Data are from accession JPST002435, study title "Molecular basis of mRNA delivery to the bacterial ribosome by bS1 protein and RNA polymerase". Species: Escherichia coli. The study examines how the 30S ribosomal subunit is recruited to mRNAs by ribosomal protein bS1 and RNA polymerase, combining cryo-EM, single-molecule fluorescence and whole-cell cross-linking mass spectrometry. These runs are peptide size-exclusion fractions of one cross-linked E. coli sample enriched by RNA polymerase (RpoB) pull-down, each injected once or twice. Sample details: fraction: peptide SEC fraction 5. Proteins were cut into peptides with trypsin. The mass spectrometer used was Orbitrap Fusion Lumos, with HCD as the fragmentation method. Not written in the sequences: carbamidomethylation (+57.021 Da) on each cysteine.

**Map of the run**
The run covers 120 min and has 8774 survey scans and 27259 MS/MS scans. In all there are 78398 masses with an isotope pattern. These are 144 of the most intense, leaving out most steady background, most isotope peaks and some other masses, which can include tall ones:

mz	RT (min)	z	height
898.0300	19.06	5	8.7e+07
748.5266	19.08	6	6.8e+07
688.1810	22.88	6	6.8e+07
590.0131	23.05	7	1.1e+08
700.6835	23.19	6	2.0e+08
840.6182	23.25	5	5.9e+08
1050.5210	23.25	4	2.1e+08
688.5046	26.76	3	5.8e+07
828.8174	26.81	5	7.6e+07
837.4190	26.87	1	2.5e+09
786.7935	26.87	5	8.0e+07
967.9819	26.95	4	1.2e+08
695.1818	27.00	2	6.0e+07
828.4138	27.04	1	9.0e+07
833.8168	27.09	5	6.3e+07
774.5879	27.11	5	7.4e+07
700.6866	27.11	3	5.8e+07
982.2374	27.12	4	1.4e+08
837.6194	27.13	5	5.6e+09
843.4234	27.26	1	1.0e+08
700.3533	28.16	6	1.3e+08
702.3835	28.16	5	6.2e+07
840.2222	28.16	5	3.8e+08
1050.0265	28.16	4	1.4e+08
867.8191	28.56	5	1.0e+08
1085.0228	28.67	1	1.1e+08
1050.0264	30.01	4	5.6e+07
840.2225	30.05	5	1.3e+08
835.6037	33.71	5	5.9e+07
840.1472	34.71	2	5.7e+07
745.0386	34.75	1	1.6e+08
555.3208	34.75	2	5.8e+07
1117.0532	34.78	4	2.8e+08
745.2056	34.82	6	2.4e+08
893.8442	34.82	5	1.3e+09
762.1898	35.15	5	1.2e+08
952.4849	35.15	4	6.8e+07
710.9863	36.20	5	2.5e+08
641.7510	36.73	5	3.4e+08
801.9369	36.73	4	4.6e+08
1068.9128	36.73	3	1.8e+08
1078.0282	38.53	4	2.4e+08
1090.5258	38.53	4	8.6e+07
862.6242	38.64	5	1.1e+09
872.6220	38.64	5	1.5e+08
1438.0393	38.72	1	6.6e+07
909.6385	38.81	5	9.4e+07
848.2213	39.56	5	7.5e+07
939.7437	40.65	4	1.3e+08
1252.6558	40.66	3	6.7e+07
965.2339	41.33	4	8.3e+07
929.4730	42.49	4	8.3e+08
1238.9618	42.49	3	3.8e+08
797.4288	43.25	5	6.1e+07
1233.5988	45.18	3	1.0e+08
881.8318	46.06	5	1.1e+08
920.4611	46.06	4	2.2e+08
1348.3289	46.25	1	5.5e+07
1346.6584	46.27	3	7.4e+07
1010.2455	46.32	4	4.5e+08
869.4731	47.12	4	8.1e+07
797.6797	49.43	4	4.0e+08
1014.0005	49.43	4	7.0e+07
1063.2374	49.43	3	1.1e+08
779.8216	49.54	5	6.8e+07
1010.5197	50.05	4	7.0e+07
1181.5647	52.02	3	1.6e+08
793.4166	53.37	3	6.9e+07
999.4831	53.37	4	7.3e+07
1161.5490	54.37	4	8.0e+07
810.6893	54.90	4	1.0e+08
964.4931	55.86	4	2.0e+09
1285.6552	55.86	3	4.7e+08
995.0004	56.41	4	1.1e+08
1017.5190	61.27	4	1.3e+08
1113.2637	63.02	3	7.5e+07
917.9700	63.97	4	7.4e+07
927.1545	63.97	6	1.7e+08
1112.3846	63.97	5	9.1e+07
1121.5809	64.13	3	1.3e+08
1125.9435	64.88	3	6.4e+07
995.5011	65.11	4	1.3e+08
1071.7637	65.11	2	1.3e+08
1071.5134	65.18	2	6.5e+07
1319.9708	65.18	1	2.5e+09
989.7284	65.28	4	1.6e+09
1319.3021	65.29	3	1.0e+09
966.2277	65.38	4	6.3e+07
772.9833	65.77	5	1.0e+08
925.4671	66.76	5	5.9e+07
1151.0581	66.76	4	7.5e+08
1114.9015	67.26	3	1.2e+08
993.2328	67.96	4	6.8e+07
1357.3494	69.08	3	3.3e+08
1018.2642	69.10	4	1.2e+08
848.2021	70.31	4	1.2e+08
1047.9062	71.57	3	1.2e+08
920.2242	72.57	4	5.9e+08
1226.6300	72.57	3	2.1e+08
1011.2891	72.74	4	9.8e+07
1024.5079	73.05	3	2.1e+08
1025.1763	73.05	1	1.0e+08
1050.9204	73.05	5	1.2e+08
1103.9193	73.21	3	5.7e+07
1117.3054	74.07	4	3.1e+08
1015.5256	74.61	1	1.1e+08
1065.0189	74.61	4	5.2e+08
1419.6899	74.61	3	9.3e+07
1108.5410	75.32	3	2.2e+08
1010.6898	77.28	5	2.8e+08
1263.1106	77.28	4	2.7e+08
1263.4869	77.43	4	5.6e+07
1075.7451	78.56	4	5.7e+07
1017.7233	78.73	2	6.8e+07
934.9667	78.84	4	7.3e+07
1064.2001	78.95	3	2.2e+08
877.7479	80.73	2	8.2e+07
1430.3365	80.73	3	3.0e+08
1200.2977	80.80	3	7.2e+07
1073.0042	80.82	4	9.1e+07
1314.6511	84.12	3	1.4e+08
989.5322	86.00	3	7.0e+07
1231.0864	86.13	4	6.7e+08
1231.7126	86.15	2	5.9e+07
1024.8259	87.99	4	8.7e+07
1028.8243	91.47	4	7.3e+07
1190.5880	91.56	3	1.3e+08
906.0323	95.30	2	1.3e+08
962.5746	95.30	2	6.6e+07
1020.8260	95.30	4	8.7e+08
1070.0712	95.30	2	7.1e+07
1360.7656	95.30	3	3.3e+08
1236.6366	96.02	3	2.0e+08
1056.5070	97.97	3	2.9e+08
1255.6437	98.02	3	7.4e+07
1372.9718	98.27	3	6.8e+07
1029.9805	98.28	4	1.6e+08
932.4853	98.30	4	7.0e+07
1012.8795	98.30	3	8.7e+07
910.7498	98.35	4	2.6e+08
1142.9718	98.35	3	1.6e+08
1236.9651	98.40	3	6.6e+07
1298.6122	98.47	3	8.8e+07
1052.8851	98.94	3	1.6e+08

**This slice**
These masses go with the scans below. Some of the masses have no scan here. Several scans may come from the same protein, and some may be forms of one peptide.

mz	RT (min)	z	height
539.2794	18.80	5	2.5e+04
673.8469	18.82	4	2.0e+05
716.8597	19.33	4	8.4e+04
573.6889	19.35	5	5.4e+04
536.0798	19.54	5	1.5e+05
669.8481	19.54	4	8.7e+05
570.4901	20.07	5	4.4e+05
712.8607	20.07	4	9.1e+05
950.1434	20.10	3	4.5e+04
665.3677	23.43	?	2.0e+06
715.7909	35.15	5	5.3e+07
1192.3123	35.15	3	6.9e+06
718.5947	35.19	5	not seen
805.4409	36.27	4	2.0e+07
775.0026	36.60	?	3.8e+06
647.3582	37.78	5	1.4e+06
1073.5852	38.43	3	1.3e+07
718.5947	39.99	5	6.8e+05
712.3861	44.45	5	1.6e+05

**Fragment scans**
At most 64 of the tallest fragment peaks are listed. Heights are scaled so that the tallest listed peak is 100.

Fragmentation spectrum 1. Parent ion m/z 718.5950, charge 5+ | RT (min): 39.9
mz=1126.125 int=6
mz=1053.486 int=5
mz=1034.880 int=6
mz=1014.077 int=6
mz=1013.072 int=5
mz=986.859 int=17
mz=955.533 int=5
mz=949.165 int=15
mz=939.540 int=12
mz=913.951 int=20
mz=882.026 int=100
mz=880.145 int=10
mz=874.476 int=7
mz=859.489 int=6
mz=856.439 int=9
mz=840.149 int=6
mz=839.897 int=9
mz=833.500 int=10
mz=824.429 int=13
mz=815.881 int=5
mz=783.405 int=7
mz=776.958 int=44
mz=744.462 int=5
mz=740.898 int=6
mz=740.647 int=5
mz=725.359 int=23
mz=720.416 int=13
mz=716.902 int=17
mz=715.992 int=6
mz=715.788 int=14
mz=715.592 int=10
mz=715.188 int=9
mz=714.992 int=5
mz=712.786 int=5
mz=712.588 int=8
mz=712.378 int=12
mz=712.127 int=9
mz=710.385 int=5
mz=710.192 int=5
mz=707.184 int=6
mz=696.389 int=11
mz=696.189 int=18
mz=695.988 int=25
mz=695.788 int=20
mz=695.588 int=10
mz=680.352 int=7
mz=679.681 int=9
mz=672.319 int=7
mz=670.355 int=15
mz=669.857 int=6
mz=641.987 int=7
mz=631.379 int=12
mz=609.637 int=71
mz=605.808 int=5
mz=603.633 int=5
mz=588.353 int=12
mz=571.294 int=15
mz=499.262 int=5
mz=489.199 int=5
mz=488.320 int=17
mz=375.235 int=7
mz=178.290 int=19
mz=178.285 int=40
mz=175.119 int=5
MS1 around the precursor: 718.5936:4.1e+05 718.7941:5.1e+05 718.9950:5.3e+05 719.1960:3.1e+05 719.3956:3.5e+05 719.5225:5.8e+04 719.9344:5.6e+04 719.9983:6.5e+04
Top hit: DVRQPEVKEEKPEFDPILLRPVDDLE[Methyl]LTVR
Reliability: strong
Interpreted peaks:
m/z 175.12: y1
m/z 375.24: y3
m/z 488.32: y4
m/z 489.20: internal-PEFD
m/z 499.26: b4
m/z 571.29: b14+++
m/z 588.35: y15+++
m/z 605.81: b10++
m/z 609.64: b15+++
m/z 631.38: y5
m/z 641.99: b16+++
m/z 669.86: b11++
m/z 679.68: b17+++
m/z 695.59: y29^5
m/z 695.79: y29^5 M+1
m/z 695.99: y29^5 M+2
m/z 696.19: y29^5 M+3
m/z 714.99: parent-H2O^5
m/z 715.19: parent-NH3^5
m/z 720.42: y12++
m/z 725.36: b6
m/z 744.46: y6
m/z 776.96: y13++
m/z 824.43: b7
m/z 833.50: y14++
m/z 856.44: b14++
m/z 859.49: y7
m/z 882.03: y15++
m/z 913.95: b15++
m/z 939.54: y16++
m/z 949.17: b24+++
m/z 955.53: y24+++
m/z 986.86: b25+++
m/z 1013.07: y17++
m/z 1126.13: y19++

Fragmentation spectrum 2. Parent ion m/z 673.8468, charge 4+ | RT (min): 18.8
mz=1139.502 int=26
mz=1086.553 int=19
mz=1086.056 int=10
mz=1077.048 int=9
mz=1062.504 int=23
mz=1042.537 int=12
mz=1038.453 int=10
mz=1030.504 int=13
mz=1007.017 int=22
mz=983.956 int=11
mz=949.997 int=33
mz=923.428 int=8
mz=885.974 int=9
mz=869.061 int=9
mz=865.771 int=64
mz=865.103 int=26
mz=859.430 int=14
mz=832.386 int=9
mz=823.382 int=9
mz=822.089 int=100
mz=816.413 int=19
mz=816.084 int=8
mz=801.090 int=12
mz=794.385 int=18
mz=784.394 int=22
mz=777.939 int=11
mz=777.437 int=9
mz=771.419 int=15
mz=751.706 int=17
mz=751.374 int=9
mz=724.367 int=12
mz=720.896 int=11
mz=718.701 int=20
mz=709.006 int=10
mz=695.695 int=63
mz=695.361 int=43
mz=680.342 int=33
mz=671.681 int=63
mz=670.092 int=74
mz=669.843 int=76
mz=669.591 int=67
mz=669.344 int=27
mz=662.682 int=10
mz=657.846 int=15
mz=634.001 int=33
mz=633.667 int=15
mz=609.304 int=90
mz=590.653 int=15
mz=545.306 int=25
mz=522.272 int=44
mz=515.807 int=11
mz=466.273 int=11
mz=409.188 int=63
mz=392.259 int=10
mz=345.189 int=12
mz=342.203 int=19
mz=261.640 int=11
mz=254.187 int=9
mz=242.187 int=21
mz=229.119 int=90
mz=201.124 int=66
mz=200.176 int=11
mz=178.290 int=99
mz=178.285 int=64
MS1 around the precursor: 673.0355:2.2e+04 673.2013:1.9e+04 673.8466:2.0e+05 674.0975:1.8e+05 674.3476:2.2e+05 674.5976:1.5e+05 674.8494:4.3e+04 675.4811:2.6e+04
Top hit: VEIVKPQHVICHLTDENASISM[Oxidation]R
Reliability: very strong
Interpreted peaks:
m/z 201.12: a2
m/z 229.12: b2
m/z 261.64: y4++
m/z 342.20: b3
m/z 345.19: y3-CH4SO
m/z 409.19: y3
m/z 466.27: b8++
m/z 515.81: b9++
m/z 522.27: y4
m/z 545.31: y5-CH4SO
m/z 590.65: b15+++
m/z 609.30: y5
m/z 633.67: b16+++
m/z 634.00: b16+++ M+1
m/z 657.85: parent-CH4SO++++
m/z 669.34: parent-H2O++++
m/z 669.59: parent-NH3++++
m/z 669.84: parent-NH3++++ M+1
m/z 670.09: parent-NH3++++ M+2
m/z 671.68: b17+++
m/z 680.34: y6
m/z 695.36: b18+++
m/z 695.70: b18+++ M+1
m/z 720.90: b12++
m/z 724.37: b19+++
m/z 751.37: y19+++
m/z 751.71: y19+++ M+1
m/z 777.44: b13++
m/z 777.94: b13++ M+1
m/z 784.39: y20+++
m/z 794.39: y7
m/z 822.09: y21+++
m/z 859.43: y8-CH4SO
m/z 865.10: y22+++
m/z 923.43: y8
m/z 950.00: b16++
m/z 1007.02: b17++
m/z 1030.50: y18-CH4SO++
m/z 1038.45: y9
m/z 1042.54: b18++
m/z 1062.50: y18++
m/z 1077.05: b19-H2O++
m/z 1086.06: b19++
m/z 1086.55: b19++ M+1
m/z 1139.50: y10

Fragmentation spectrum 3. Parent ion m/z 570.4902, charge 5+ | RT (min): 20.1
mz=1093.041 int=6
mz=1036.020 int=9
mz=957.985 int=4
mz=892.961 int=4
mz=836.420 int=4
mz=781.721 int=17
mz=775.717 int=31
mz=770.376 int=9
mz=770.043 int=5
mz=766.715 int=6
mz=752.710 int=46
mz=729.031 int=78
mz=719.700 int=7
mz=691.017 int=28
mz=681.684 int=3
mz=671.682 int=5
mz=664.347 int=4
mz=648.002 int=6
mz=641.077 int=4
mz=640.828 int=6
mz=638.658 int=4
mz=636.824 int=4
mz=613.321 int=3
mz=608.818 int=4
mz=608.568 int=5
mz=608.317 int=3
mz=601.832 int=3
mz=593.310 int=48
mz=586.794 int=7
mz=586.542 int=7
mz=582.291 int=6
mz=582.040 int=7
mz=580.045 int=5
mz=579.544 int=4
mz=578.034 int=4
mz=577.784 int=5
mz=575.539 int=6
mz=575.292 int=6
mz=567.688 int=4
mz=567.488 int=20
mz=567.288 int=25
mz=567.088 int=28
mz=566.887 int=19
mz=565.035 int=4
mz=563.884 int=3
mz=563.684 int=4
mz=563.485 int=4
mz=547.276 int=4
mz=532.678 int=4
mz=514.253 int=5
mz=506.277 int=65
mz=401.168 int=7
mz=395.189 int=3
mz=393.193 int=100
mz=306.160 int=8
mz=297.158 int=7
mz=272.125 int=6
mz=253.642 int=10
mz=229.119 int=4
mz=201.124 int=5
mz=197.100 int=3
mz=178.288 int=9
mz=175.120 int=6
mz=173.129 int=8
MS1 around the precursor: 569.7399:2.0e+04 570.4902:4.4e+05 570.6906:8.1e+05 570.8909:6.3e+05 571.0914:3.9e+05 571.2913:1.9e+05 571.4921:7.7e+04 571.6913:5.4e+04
Top hit: GDVEIVKPQHVICHLTDENASISMR
Reliability: very strong
Interpreted peaks:
m/z 173.13: internal-SI-CO
m/z 175.12: y1
m/z 197.10: y3++
m/z 201.12: internal-SI
m/z 229.12: internal-VE
m/z 253.64: y4++
m/z 272.13: b3
m/z 297.16: y5++
m/z 306.16: y2
m/z 393.19: y3
m/z 401.17: b4
m/z 506.28: y4
m/z 514.25: b5
m/z 566.89: parent-H2O^5
m/z 567.09: parent-NH3^5
m/z 567.29: parent-NH3^5 M+1
m/z 567.49: parent-NH3^5 M+2
m/z 567.69: parent-NH3^5 M+3
m/z 593.31: y5
m/z 601.83: b11++
m/z 613.32: b6
m/z 648.00: b17+++
m/z 664.35: y6
m/z 691.02: b18+++
m/z 729.03: b19+++
m/z 752.71: b20+++
m/z 781.72: b21+++
m/z 1036.02: b18++
m/z 1093.04: b19++

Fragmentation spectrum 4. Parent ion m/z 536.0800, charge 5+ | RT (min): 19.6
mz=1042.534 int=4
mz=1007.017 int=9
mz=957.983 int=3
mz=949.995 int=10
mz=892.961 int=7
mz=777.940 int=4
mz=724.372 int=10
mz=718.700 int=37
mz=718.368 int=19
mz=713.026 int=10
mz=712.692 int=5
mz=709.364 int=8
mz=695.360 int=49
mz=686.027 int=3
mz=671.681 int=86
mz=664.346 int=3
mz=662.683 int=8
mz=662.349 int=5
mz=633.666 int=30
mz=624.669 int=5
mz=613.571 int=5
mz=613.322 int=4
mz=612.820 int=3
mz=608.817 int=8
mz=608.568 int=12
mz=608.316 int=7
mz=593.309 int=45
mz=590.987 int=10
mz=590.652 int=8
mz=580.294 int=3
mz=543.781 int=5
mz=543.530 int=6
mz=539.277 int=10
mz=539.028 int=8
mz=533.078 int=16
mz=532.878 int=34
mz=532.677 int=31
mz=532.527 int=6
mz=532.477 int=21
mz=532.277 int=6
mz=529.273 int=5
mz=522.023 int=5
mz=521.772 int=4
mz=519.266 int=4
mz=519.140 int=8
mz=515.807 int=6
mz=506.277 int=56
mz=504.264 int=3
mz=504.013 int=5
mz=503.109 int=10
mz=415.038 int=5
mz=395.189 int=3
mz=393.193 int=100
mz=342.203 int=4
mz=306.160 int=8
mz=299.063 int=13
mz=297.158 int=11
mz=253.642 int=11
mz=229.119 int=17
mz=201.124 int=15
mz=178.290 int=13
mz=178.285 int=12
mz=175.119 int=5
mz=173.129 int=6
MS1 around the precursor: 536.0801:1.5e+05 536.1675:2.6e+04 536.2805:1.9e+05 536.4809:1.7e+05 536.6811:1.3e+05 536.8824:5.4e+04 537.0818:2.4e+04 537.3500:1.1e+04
Against scan 2, the neutral mass is about 15.99 Da lighter. Shared peaks include that scan's b15+++, b16++, b16+++, b17++, b17+++, b18++, b18+++ and b19+++. Moved by the same mass, divided by the ion's charge: that scan's y3 to 393.19, y4 to 506.28, y4++ to 253.64, y5 to 593.31, y6 to 664.35.
Top hit: VEIVKPQHVICHLTDENASISMR
Reliability: very strong
Interpreted peaks:
m/z 175.12: y1
m/z 201.12: a2
m/z 229.12: b2
m/z 253.64: y4++
m/z 297.16: y5++
m/z 306.16: y2
m/z 342.20: b3
m/z 393.19: y3
m/z 506.28: y4
m/z 515.81: b9++
m/z 532.48: parent-H2O^5
m/z 532.68: parent-NH3^5
m/z 532.88: parent-NH3^5 M+1
m/z 533.08: parent-NH3^5 M+2
m/z 590.65: b15+++
m/z 590.99: b15+++ M+1
m/z 593.31: y5
m/z 633.67: b16+++
m/z 664.35: y6
m/z 671.68: b17+++
m/z 695.36: b18+++
m/z 724.37: b19+++
m/z 950.00: b16++
m/z 1007.02: b17++
m/z 1042.53: b18++

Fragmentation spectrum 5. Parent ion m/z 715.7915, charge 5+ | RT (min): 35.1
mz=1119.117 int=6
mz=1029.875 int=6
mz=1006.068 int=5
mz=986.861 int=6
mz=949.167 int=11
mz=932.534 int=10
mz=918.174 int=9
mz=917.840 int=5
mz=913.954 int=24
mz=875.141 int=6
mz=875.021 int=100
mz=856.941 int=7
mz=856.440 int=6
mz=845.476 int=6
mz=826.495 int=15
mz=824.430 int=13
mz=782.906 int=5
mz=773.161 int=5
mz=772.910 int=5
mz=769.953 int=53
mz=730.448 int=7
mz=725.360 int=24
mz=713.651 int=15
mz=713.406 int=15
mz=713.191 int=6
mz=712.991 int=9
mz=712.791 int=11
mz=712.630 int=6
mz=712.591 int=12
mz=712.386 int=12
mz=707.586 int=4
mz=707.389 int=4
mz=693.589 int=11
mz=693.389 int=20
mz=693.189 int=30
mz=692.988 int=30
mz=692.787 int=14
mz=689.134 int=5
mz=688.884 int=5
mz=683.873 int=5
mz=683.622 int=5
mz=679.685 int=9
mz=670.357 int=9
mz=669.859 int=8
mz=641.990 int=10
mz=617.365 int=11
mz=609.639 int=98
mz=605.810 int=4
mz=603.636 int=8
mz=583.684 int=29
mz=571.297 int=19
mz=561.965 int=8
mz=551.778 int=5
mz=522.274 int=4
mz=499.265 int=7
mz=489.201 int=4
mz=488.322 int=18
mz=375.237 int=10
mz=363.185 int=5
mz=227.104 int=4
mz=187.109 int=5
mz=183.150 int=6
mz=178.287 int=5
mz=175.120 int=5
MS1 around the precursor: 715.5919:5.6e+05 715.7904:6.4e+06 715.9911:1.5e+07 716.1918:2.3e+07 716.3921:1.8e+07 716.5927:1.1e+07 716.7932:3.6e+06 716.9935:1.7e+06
Against scan 1, this peptide measures about 14.02 Da lighter. The peaks in common include scan 1's b15+++, b16+++, b17+++, b24+++, b25+++, y1, y3 and y4. Shifted by that mass, divided by the ion's charge: that scan's y5 to 617.37, y6 to 730.45, y7 to 845.48, y12++ to 713.41, y13++ to 769.95.
Top hit: DVRQPEVKEEKPEFDPILLRPVDDLELTVR
Reliability: very strong
Interpreted peaks:
m/z 175.12: y1
m/z 187.11: a2
m/z 227.10: internal-PE
m/z 363.19: b6++
m/z 375.24: y3
m/z 488.32: y4
m/z 489.20: internal-PEFD
m/z 499.27: b4
m/z 522.27: b13+++
m/z 571.30: b14+++
m/z 583.68: y15+++
m/z 605.81: b10++
m/z 609.64: b15+++
m/z 617.37: y5
m/z 641.99: b16+++
m/z 669.86: b11++
m/z 670.36: b11++ M+1
m/z 679.69: b17+++
m/z 692.79: y29^5
m/z 692.99: y29^5 M+1
m/z 693.19: y29^5 M+2
m/z 693.39: y29^5 M+3
m/z 712.39: parent-NH3^5
m/z 712.59: parent-NH3^5 M+1
m/z 712.79: parent-NH3^5 M+2
m/z 712.99: parent-NH3^5 M+3
m/z 713.41: y12++
m/z 725.36: b6
m/z 730.45: y6
m/z 769.95: y13++
m/z 782.91: b13++
m/z 824.43: b7
m/z 826.50: y14++
m/z 845.48: y7
m/z 856.44: b14++
m/z 856.94: b14++ M+1
m/z 875.02: y15++
m/z 875.14: y22+++
m/z 913.95: b15++
m/z 917.84: y23+++
m/z 918.17: y23+++ M+1
m/z 932.53: y16++
m/z 949.17: b24+++
m/z 986.86: b25+++
m/z 1006.07: y17++
m/z 1029.88: b26+++
m/z 1119.12: y19++

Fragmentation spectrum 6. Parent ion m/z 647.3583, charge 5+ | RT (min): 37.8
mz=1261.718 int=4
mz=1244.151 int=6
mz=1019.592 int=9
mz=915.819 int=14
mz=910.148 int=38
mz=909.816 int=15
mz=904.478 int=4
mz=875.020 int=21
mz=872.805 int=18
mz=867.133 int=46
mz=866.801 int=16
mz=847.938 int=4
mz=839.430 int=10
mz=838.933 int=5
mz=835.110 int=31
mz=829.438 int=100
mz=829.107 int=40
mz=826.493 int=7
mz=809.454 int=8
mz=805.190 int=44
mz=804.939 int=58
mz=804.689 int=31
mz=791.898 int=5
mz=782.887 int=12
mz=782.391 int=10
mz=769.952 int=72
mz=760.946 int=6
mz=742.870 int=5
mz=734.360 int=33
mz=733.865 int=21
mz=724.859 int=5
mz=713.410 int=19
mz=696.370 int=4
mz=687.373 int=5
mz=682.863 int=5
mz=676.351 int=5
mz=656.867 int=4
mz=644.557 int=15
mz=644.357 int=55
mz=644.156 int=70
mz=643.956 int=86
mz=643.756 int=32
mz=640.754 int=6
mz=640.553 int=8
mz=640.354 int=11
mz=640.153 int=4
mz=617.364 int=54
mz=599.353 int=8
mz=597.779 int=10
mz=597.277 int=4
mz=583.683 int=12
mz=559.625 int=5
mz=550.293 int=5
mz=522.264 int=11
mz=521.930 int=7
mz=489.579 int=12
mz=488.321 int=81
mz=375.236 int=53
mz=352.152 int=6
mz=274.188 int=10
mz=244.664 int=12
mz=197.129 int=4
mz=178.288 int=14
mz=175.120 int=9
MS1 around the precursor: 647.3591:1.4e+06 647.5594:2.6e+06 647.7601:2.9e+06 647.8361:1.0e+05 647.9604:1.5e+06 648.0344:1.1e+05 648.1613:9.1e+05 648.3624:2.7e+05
Top hit: unknown

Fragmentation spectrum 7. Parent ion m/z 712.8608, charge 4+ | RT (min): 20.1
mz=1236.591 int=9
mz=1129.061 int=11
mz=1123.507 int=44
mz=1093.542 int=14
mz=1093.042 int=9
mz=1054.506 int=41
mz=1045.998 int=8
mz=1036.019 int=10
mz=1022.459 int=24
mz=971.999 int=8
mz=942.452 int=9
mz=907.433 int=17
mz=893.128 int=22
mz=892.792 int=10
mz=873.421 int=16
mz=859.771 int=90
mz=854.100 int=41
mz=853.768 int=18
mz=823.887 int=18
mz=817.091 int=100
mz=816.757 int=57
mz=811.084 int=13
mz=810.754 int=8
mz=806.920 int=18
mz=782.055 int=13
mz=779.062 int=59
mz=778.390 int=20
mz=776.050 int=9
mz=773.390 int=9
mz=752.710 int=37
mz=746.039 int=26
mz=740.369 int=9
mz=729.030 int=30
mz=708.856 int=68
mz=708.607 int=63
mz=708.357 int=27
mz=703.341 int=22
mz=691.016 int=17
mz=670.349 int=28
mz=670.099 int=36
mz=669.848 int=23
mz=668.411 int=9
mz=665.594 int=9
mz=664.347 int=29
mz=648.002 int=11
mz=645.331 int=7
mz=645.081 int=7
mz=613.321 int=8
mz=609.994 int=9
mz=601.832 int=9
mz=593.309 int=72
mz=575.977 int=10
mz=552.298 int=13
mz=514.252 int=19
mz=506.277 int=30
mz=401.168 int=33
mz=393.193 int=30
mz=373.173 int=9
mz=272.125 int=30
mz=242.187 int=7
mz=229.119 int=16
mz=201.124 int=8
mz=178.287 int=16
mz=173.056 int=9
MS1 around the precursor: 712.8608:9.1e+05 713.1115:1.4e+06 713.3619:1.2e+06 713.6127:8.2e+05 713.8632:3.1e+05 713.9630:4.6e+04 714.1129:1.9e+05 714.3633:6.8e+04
Same neutral mass as scan 3, at another charge and at about the same time. The peaks in common include scan 3's b18+++, b19++, b19+++, b20+++, y3, y4, y5 and y6.
Top hit: GDVEIVKPQHVICHLTDENASISMR
Reliability: very strong
Interpreted peaks:
m/z 173.06: b2
m/z 201.12: internal-SI
m/z 229.12: internal-VE
m/z 272.13: b3
m/z 373.17: a4
m/z 393.19: y3
m/z 401.17: b4
m/z 506.28: y4
m/z 514.25: b5
m/z 552.30: b10++
m/z 575.98: b15+++
m/z 593.31: y5
m/z 601.83: b11++
m/z 613.32: b6
m/z 645.08: y22++++
m/z 645.33: y22++++ M+1
m/z 648.00: b17+++
m/z 664.35: y6
m/z 669.85: y23++++
m/z 670.10: y23++++ M+1
m/z 670.35: y23++++ M+2
m/z 691.02: b18+++
m/z 703.34: y18+++
m/z 708.36: parent-H2O++++
m/z 708.61: parent-NH3++++
m/z 708.86: parent-NH3++++ M+1
m/z 729.03: b19+++
m/z 746.04: y19+++
m/z 752.71: b20+++
m/z 778.39: y7
m/z 779.06: y20+++
m/z 806.92: b14++
m/z 816.76: y21+++
m/z 817.09: y21+++ M+1
m/z 823.89: y14++
m/z 859.77: y22+++
m/z 873.42: y15++
m/z 892.79: y23+++
m/z 893.13: y23+++ M+1
m/z 907.43: y8
m/z 1022.46: y9
m/z 1036.02: b18++
m/z 1046.00: y18-NH3++
m/z 1054.51: y18++
m/z 1093.04: b19++
m/z 1093.54: b19++ M+1
m/z 1123.51: y10
m/z 1236.59: y11

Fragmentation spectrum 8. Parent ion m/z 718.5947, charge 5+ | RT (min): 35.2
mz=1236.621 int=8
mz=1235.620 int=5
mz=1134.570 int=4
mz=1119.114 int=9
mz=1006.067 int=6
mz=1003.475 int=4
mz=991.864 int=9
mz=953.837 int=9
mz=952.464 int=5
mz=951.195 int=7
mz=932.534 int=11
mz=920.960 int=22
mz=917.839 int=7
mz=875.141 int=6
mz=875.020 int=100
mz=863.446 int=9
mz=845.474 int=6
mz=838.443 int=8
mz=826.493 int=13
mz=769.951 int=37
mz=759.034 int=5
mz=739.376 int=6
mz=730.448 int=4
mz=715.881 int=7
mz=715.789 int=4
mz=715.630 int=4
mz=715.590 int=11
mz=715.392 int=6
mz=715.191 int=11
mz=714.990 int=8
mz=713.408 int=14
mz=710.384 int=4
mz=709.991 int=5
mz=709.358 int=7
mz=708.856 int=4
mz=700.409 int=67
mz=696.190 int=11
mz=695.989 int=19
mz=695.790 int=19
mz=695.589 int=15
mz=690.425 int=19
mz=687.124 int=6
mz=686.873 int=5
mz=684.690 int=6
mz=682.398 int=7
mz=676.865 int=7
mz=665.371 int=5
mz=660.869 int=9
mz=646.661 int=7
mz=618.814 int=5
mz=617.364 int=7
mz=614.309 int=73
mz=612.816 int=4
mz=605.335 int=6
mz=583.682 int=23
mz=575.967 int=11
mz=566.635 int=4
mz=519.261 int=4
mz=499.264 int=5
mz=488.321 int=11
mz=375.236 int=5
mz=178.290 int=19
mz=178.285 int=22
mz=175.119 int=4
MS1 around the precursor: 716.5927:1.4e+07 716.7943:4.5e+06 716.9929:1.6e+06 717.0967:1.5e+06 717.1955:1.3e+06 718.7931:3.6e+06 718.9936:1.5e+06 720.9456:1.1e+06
Same precursor as scan 1, but 5 min earlier. A modification may sit on another residue here, which would move the fragments between the two sites. The peaks in common include that scan's b4, y1, y3, y4 and y29^5.
Top hit: DVRQPE[Methyl]VKEEKPEFDPILLRPVDDLELTVR
Reliability: moderate
Interpreted peaks:
m/z 175.12: y1
m/z 375.24: y3
m/z 488.32: y4
m/z 499.26: b4
m/z 575.97: b14+++
m/z 583.68: y15+++
m/z 612.82: b10++
m/z 614.31: b15+++
m/z 617.36: y5
m/z 646.66: b16+++
m/z 676.87: b11++
m/z 695.59: y29^5
m/z 695.79: y29^5 M+1
m/z 695.99: y29^5 M+2
m/z 696.19: y29^5 M+3
m/z 713.41: y12++
m/z 714.99: parent-H2O^5
m/z 715.19: parent-NH3^5
m/z 715.39: parent-NH3^5 M+1
m/z 715.59: parent-NH3^5 M+2
m/z 715.79: parent-NH3^5 M+3
m/z 730.45: y6
m/z 739.38: b6
m/z 769.95: y13++
m/z 826.49: y14++
m/z 838.44: b7
m/z 845.47: y7
m/z 863.45: b14++
m/z 875.02: y15++
m/z 875.14: y22+++
m/z 917.84: y23+++
m/z 920.96: b15++
m/z 932.53: y16++
m/z 953.84: b24+++
m/z 1006.07: y17++
m/z 1119.11: y19++

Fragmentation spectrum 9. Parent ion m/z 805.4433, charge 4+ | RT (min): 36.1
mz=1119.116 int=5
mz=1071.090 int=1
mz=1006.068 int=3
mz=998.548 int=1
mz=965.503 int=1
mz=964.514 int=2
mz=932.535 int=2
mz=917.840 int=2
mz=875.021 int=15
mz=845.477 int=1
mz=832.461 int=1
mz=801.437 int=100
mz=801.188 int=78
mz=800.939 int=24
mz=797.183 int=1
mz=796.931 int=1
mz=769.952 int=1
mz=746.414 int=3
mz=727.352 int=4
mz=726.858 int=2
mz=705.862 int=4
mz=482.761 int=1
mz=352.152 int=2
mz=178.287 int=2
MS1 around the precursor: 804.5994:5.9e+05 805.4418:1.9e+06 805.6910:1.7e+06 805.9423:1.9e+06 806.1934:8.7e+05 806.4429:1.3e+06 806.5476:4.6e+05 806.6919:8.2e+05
Top hit: QPE[Methyl]VKEEKPEFDPILLRPVDDLELTVR
Reliability: very weak
Close rivals: QPEVKEE[Methyl]KPEFDPILLRPVDDLELTVR (very weak); QPEVKE[Methyl]EKPEFDPILLRPVDDLELTVR (very weak)
The doubt is over which residue is modified.
Interpreted peaks (best match):
m/z 352.15: b3-NH3
m/z 482.76: b8-H2O++
m/z 726.86: b12-H2O++
m/z 727.35: b12-NH3++
m/z 746.41: y19+++
m/z 769.95: y13++
m/z 800.94: parent-H2O++++
m/z 801.19: parent-NH3++++
m/z 801.44: parent-NH3++++ M+1
m/z 845.48: y7
m/z 875.02: y15++
m/z 917.84: y23+++
m/z 932.54: y16++
m/z 964.51: b8-H2O
m/z 965.50: b8-NH3
m/z 998.55: y25+++
m/z 1006.07: y17++
m/z 1119.12: y19++

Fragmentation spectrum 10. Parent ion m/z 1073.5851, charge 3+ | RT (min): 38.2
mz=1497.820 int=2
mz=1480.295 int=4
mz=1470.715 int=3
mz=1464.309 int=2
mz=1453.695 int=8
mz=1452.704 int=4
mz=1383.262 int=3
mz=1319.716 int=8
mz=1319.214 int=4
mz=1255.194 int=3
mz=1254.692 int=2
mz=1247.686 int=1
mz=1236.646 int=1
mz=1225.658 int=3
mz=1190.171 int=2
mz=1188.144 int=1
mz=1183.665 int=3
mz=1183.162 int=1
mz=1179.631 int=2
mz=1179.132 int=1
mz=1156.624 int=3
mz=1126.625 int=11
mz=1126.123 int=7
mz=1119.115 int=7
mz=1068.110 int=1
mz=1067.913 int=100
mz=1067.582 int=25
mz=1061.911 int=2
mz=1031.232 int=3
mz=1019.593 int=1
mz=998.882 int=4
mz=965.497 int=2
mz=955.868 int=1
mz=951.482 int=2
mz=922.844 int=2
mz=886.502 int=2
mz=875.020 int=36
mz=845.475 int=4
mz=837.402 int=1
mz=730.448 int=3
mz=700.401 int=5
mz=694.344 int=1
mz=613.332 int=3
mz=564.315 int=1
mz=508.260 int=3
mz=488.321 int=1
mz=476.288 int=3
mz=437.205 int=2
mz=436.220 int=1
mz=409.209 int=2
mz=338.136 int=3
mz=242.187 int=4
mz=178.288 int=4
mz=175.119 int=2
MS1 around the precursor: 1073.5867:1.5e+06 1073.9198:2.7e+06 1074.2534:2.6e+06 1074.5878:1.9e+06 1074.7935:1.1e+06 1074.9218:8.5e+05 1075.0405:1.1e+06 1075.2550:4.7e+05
Top hit: QPEVKEE[Methyl]KPEFDPILLRPVDDLELTVR
Reliability: very weak
Interpreted peaks:
m/z 175.12: y1
m/z 338.14: b3-NH3
m/z 436.22: b4-H2O
m/z 437.21: b4-NH3
m/z 488.32: y4
m/z 564.32: b5-H2O
m/z 694.34: b6-NH3
m/z 730.45: y6
m/z 837.40: b7-NH3
m/z 845.48: y7
m/z 875.02: y15++
m/z 965.50: b8-NH3
m/z 1067.58: parent-H2O+++
m/z 1067.91: parent-NH3+++
m/z 1119.12: y19++
m/z 1156.62: y10
m/z 1179.13: b20-NH3++
m/z 1179.63: b20-NH3++ M+1
m/z 1183.16: y20++
m/z 1183.67: y20++ M+1
m/z 1236.65: b21-NH3++
m/z 1254.69: y21++
m/z 1255.19: y21++ M+1
m/z 1319.21: y22++
m/z 1319.72: y22++ M+1
m/z 1383.26: y23++
m/z 1452.70: b12-H2O
m/z 1453.70: b12-NH3
m/z 1470.72: b12

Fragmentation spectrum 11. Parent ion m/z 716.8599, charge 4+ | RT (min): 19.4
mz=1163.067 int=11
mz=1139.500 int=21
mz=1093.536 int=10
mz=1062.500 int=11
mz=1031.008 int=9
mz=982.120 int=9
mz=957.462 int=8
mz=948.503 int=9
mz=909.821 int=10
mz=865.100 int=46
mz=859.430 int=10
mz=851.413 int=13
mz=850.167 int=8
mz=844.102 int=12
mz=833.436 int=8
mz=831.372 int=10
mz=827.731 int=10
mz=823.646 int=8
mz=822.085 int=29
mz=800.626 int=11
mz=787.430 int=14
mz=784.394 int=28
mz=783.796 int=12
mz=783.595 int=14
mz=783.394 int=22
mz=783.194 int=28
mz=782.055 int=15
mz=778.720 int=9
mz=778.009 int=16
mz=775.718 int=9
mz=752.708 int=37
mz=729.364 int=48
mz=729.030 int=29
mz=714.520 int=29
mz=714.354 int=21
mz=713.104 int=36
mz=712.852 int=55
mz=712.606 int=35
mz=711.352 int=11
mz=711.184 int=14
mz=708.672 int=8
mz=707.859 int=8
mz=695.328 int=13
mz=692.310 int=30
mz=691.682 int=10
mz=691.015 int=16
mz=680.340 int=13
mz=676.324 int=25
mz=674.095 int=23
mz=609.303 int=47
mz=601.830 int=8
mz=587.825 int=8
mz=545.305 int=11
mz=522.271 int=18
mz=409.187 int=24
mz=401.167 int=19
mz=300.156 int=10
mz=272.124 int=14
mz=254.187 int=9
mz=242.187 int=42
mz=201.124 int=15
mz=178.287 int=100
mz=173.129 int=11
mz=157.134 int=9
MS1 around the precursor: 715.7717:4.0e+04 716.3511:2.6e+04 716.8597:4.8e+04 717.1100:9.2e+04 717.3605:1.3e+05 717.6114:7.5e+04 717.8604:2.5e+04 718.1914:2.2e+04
Compared with scan 3, this peptide measures about 16.00 Da heavier. The peaks in common include scan 3's b3, b4, b11++, b18+++, b19+++ and b20+++. Moved by the same mass: scan 3's y3 to 409.19, y4 to 522.27, y5 to 609.30, y6 to 680.34.
Top hit: GDVEIVKPQHVICHLTDENASISM[Oxidation]R
Reliability: very strong
Interpreted peaks:
m/z 272.12: b3
m/z 401.17: b4
m/z 409.19: y3
m/z 522.27: y4
m/z 545.31: y5-CH4SO
m/z 601.83: b11++
m/z 609.30: y5
m/z 676.32: y17+++
m/z 680.34: y6
m/z 691.02: b18+++
m/z 695.33: y12++
m/z 708.67: y18+++
m/z 712.61: parent-NH3++++
m/z 712.85: parent-NH3++++ M+1
m/z 713.10: parent-NH3++++ M+2
m/z 729.03: b19+++
m/z 729.36: b19+++ M+1
m/z 752.71: b20+++
m/z 784.39: y20+++
m/z 822.09: y21+++
m/z 859.43: y8-CH4SO
m/z 865.10: y22+++
m/z 1062.50: y18++
m/z 1139.50: y10
m/z 1163.07: b21-H2O++

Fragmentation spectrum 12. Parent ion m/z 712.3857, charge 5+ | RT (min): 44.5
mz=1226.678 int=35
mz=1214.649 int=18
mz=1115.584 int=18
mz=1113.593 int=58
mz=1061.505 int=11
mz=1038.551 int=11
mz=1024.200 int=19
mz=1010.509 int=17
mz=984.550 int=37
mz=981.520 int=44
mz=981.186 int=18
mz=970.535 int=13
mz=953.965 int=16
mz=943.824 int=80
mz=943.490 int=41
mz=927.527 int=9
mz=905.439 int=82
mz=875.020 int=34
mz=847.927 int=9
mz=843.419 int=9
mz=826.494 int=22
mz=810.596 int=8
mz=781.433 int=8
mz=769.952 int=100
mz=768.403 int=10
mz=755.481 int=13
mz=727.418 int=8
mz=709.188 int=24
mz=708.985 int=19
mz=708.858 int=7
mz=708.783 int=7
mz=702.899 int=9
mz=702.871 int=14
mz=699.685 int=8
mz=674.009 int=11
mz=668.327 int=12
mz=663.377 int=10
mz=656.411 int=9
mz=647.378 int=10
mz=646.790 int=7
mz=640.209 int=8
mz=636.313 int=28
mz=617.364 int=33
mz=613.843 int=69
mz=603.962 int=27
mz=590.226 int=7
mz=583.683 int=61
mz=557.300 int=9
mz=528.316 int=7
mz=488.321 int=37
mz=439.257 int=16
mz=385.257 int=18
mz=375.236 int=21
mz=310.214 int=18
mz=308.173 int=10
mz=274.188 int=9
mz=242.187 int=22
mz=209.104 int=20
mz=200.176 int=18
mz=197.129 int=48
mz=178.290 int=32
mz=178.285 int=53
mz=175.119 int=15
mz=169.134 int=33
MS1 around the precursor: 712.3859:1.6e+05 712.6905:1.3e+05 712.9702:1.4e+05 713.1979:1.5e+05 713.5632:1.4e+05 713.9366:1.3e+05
Top hit: DVRQ[Ammonia-loss]PEVKEEKPEFDPILLRPVDDLELTVR
Reliability: very weak
Interpreted peaks:
m/z 169.13: internal-PV-CO
m/z 175.12: y1
m/z 197.13: internal-PV
m/z 274.19: y2
m/z 375.24: y3
m/z 439.26: internal-DPIL
m/z 488.32: y4
m/z 583.68: y15+++
m/z 603.96: b15+++
m/z 617.36: y5
m/z 636.31: b16+++
m/z 674.01: b17+++
m/z 708.78: parent-H2O^5
m/z 708.99: parent-NH3^5
m/z 709.19: parent-NH3^5 M+1
m/z 769.95: y13++
m/z 826.49: y14++
m/z 847.93: b14++
m/z 875.02: y15++
m/z 905.44: b15++
m/z 943.49: b24+++
m/z 943.82: b24+++ M+1
m/z 953.97: b16++
m/z 981.19: b25+++
m/z 981.52: b25+++ M+1
m/z 1010.51: b17++
m/z 1024.20: b26+++

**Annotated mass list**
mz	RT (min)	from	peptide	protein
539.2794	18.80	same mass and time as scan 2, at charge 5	VEIVKPQHVICHLTDENASISM[Oxidation]R	rpoA
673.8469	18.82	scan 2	VEIVKPQHVICHLTDENASISM[Oxidation]R	rpoA
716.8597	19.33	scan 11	GDVEIVKPQHVICHLTDENASISM[Oxidation]R	rpoA
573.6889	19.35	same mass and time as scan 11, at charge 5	GDVEIVKPQHVICHLTDENASISM[Oxidation]R	rpoA
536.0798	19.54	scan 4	VEIVKPQHVICHLTDENASISMR	rpoA
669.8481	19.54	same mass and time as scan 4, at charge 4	VEIVKPQHVICHLTDENASISMR	rpoA
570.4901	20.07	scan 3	GDVEIVKPQHVICHLTDENASISMR	rpoA
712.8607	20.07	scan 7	GDVEIVKPQHVICHLTDENASISMR	rpoA
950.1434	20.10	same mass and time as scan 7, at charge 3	GDVEIVKPQHVICHLTDENASISMR	rpoA
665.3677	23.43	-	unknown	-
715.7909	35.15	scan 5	DVRQPEVKEEKPEFDPILLRPVDDLELTVR	rpoA
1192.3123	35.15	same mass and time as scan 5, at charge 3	DVRQPEVKEEKPEFDPILLRPVDDLELTVR	rpoA
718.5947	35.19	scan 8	DVRQPE[Methyl]VKEEKPEFDPILLRPVDDLELTVR (uncertain)	rpoA, if the peptide is right
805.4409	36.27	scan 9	QPE[Methyl]VKEEKPEFDPILLRPVDDLELTVR (only a guess)	rpoA, if the peptide is right
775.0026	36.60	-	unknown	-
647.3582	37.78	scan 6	unknown	-
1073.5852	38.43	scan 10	QPEVKEE[Methyl]KPEFDPILLRPVDDLELTVR (only a guess)	rpoA, if the peptide is right
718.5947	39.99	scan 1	DVRQPEVKEEKPEFDPILLRPVDDLE[Methyl]LTVR	rpoA
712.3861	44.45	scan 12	DVRQ[Ammonia-loss]PEVKEEKPEFDPILLRPVDDLELTVR (only a guess)	rpoA, if the peptide is right

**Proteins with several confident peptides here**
- Scans 1, 2, 3, 4, 5, 7 and 11: 3 peptides of DNA-directed RNA polymerase subunit alpha (rpoA, P0A7Z6). These scans cover residues 119-143 and 236-265 of its 329 residues. Scans 8, 9, 10 and 12 may belong here too.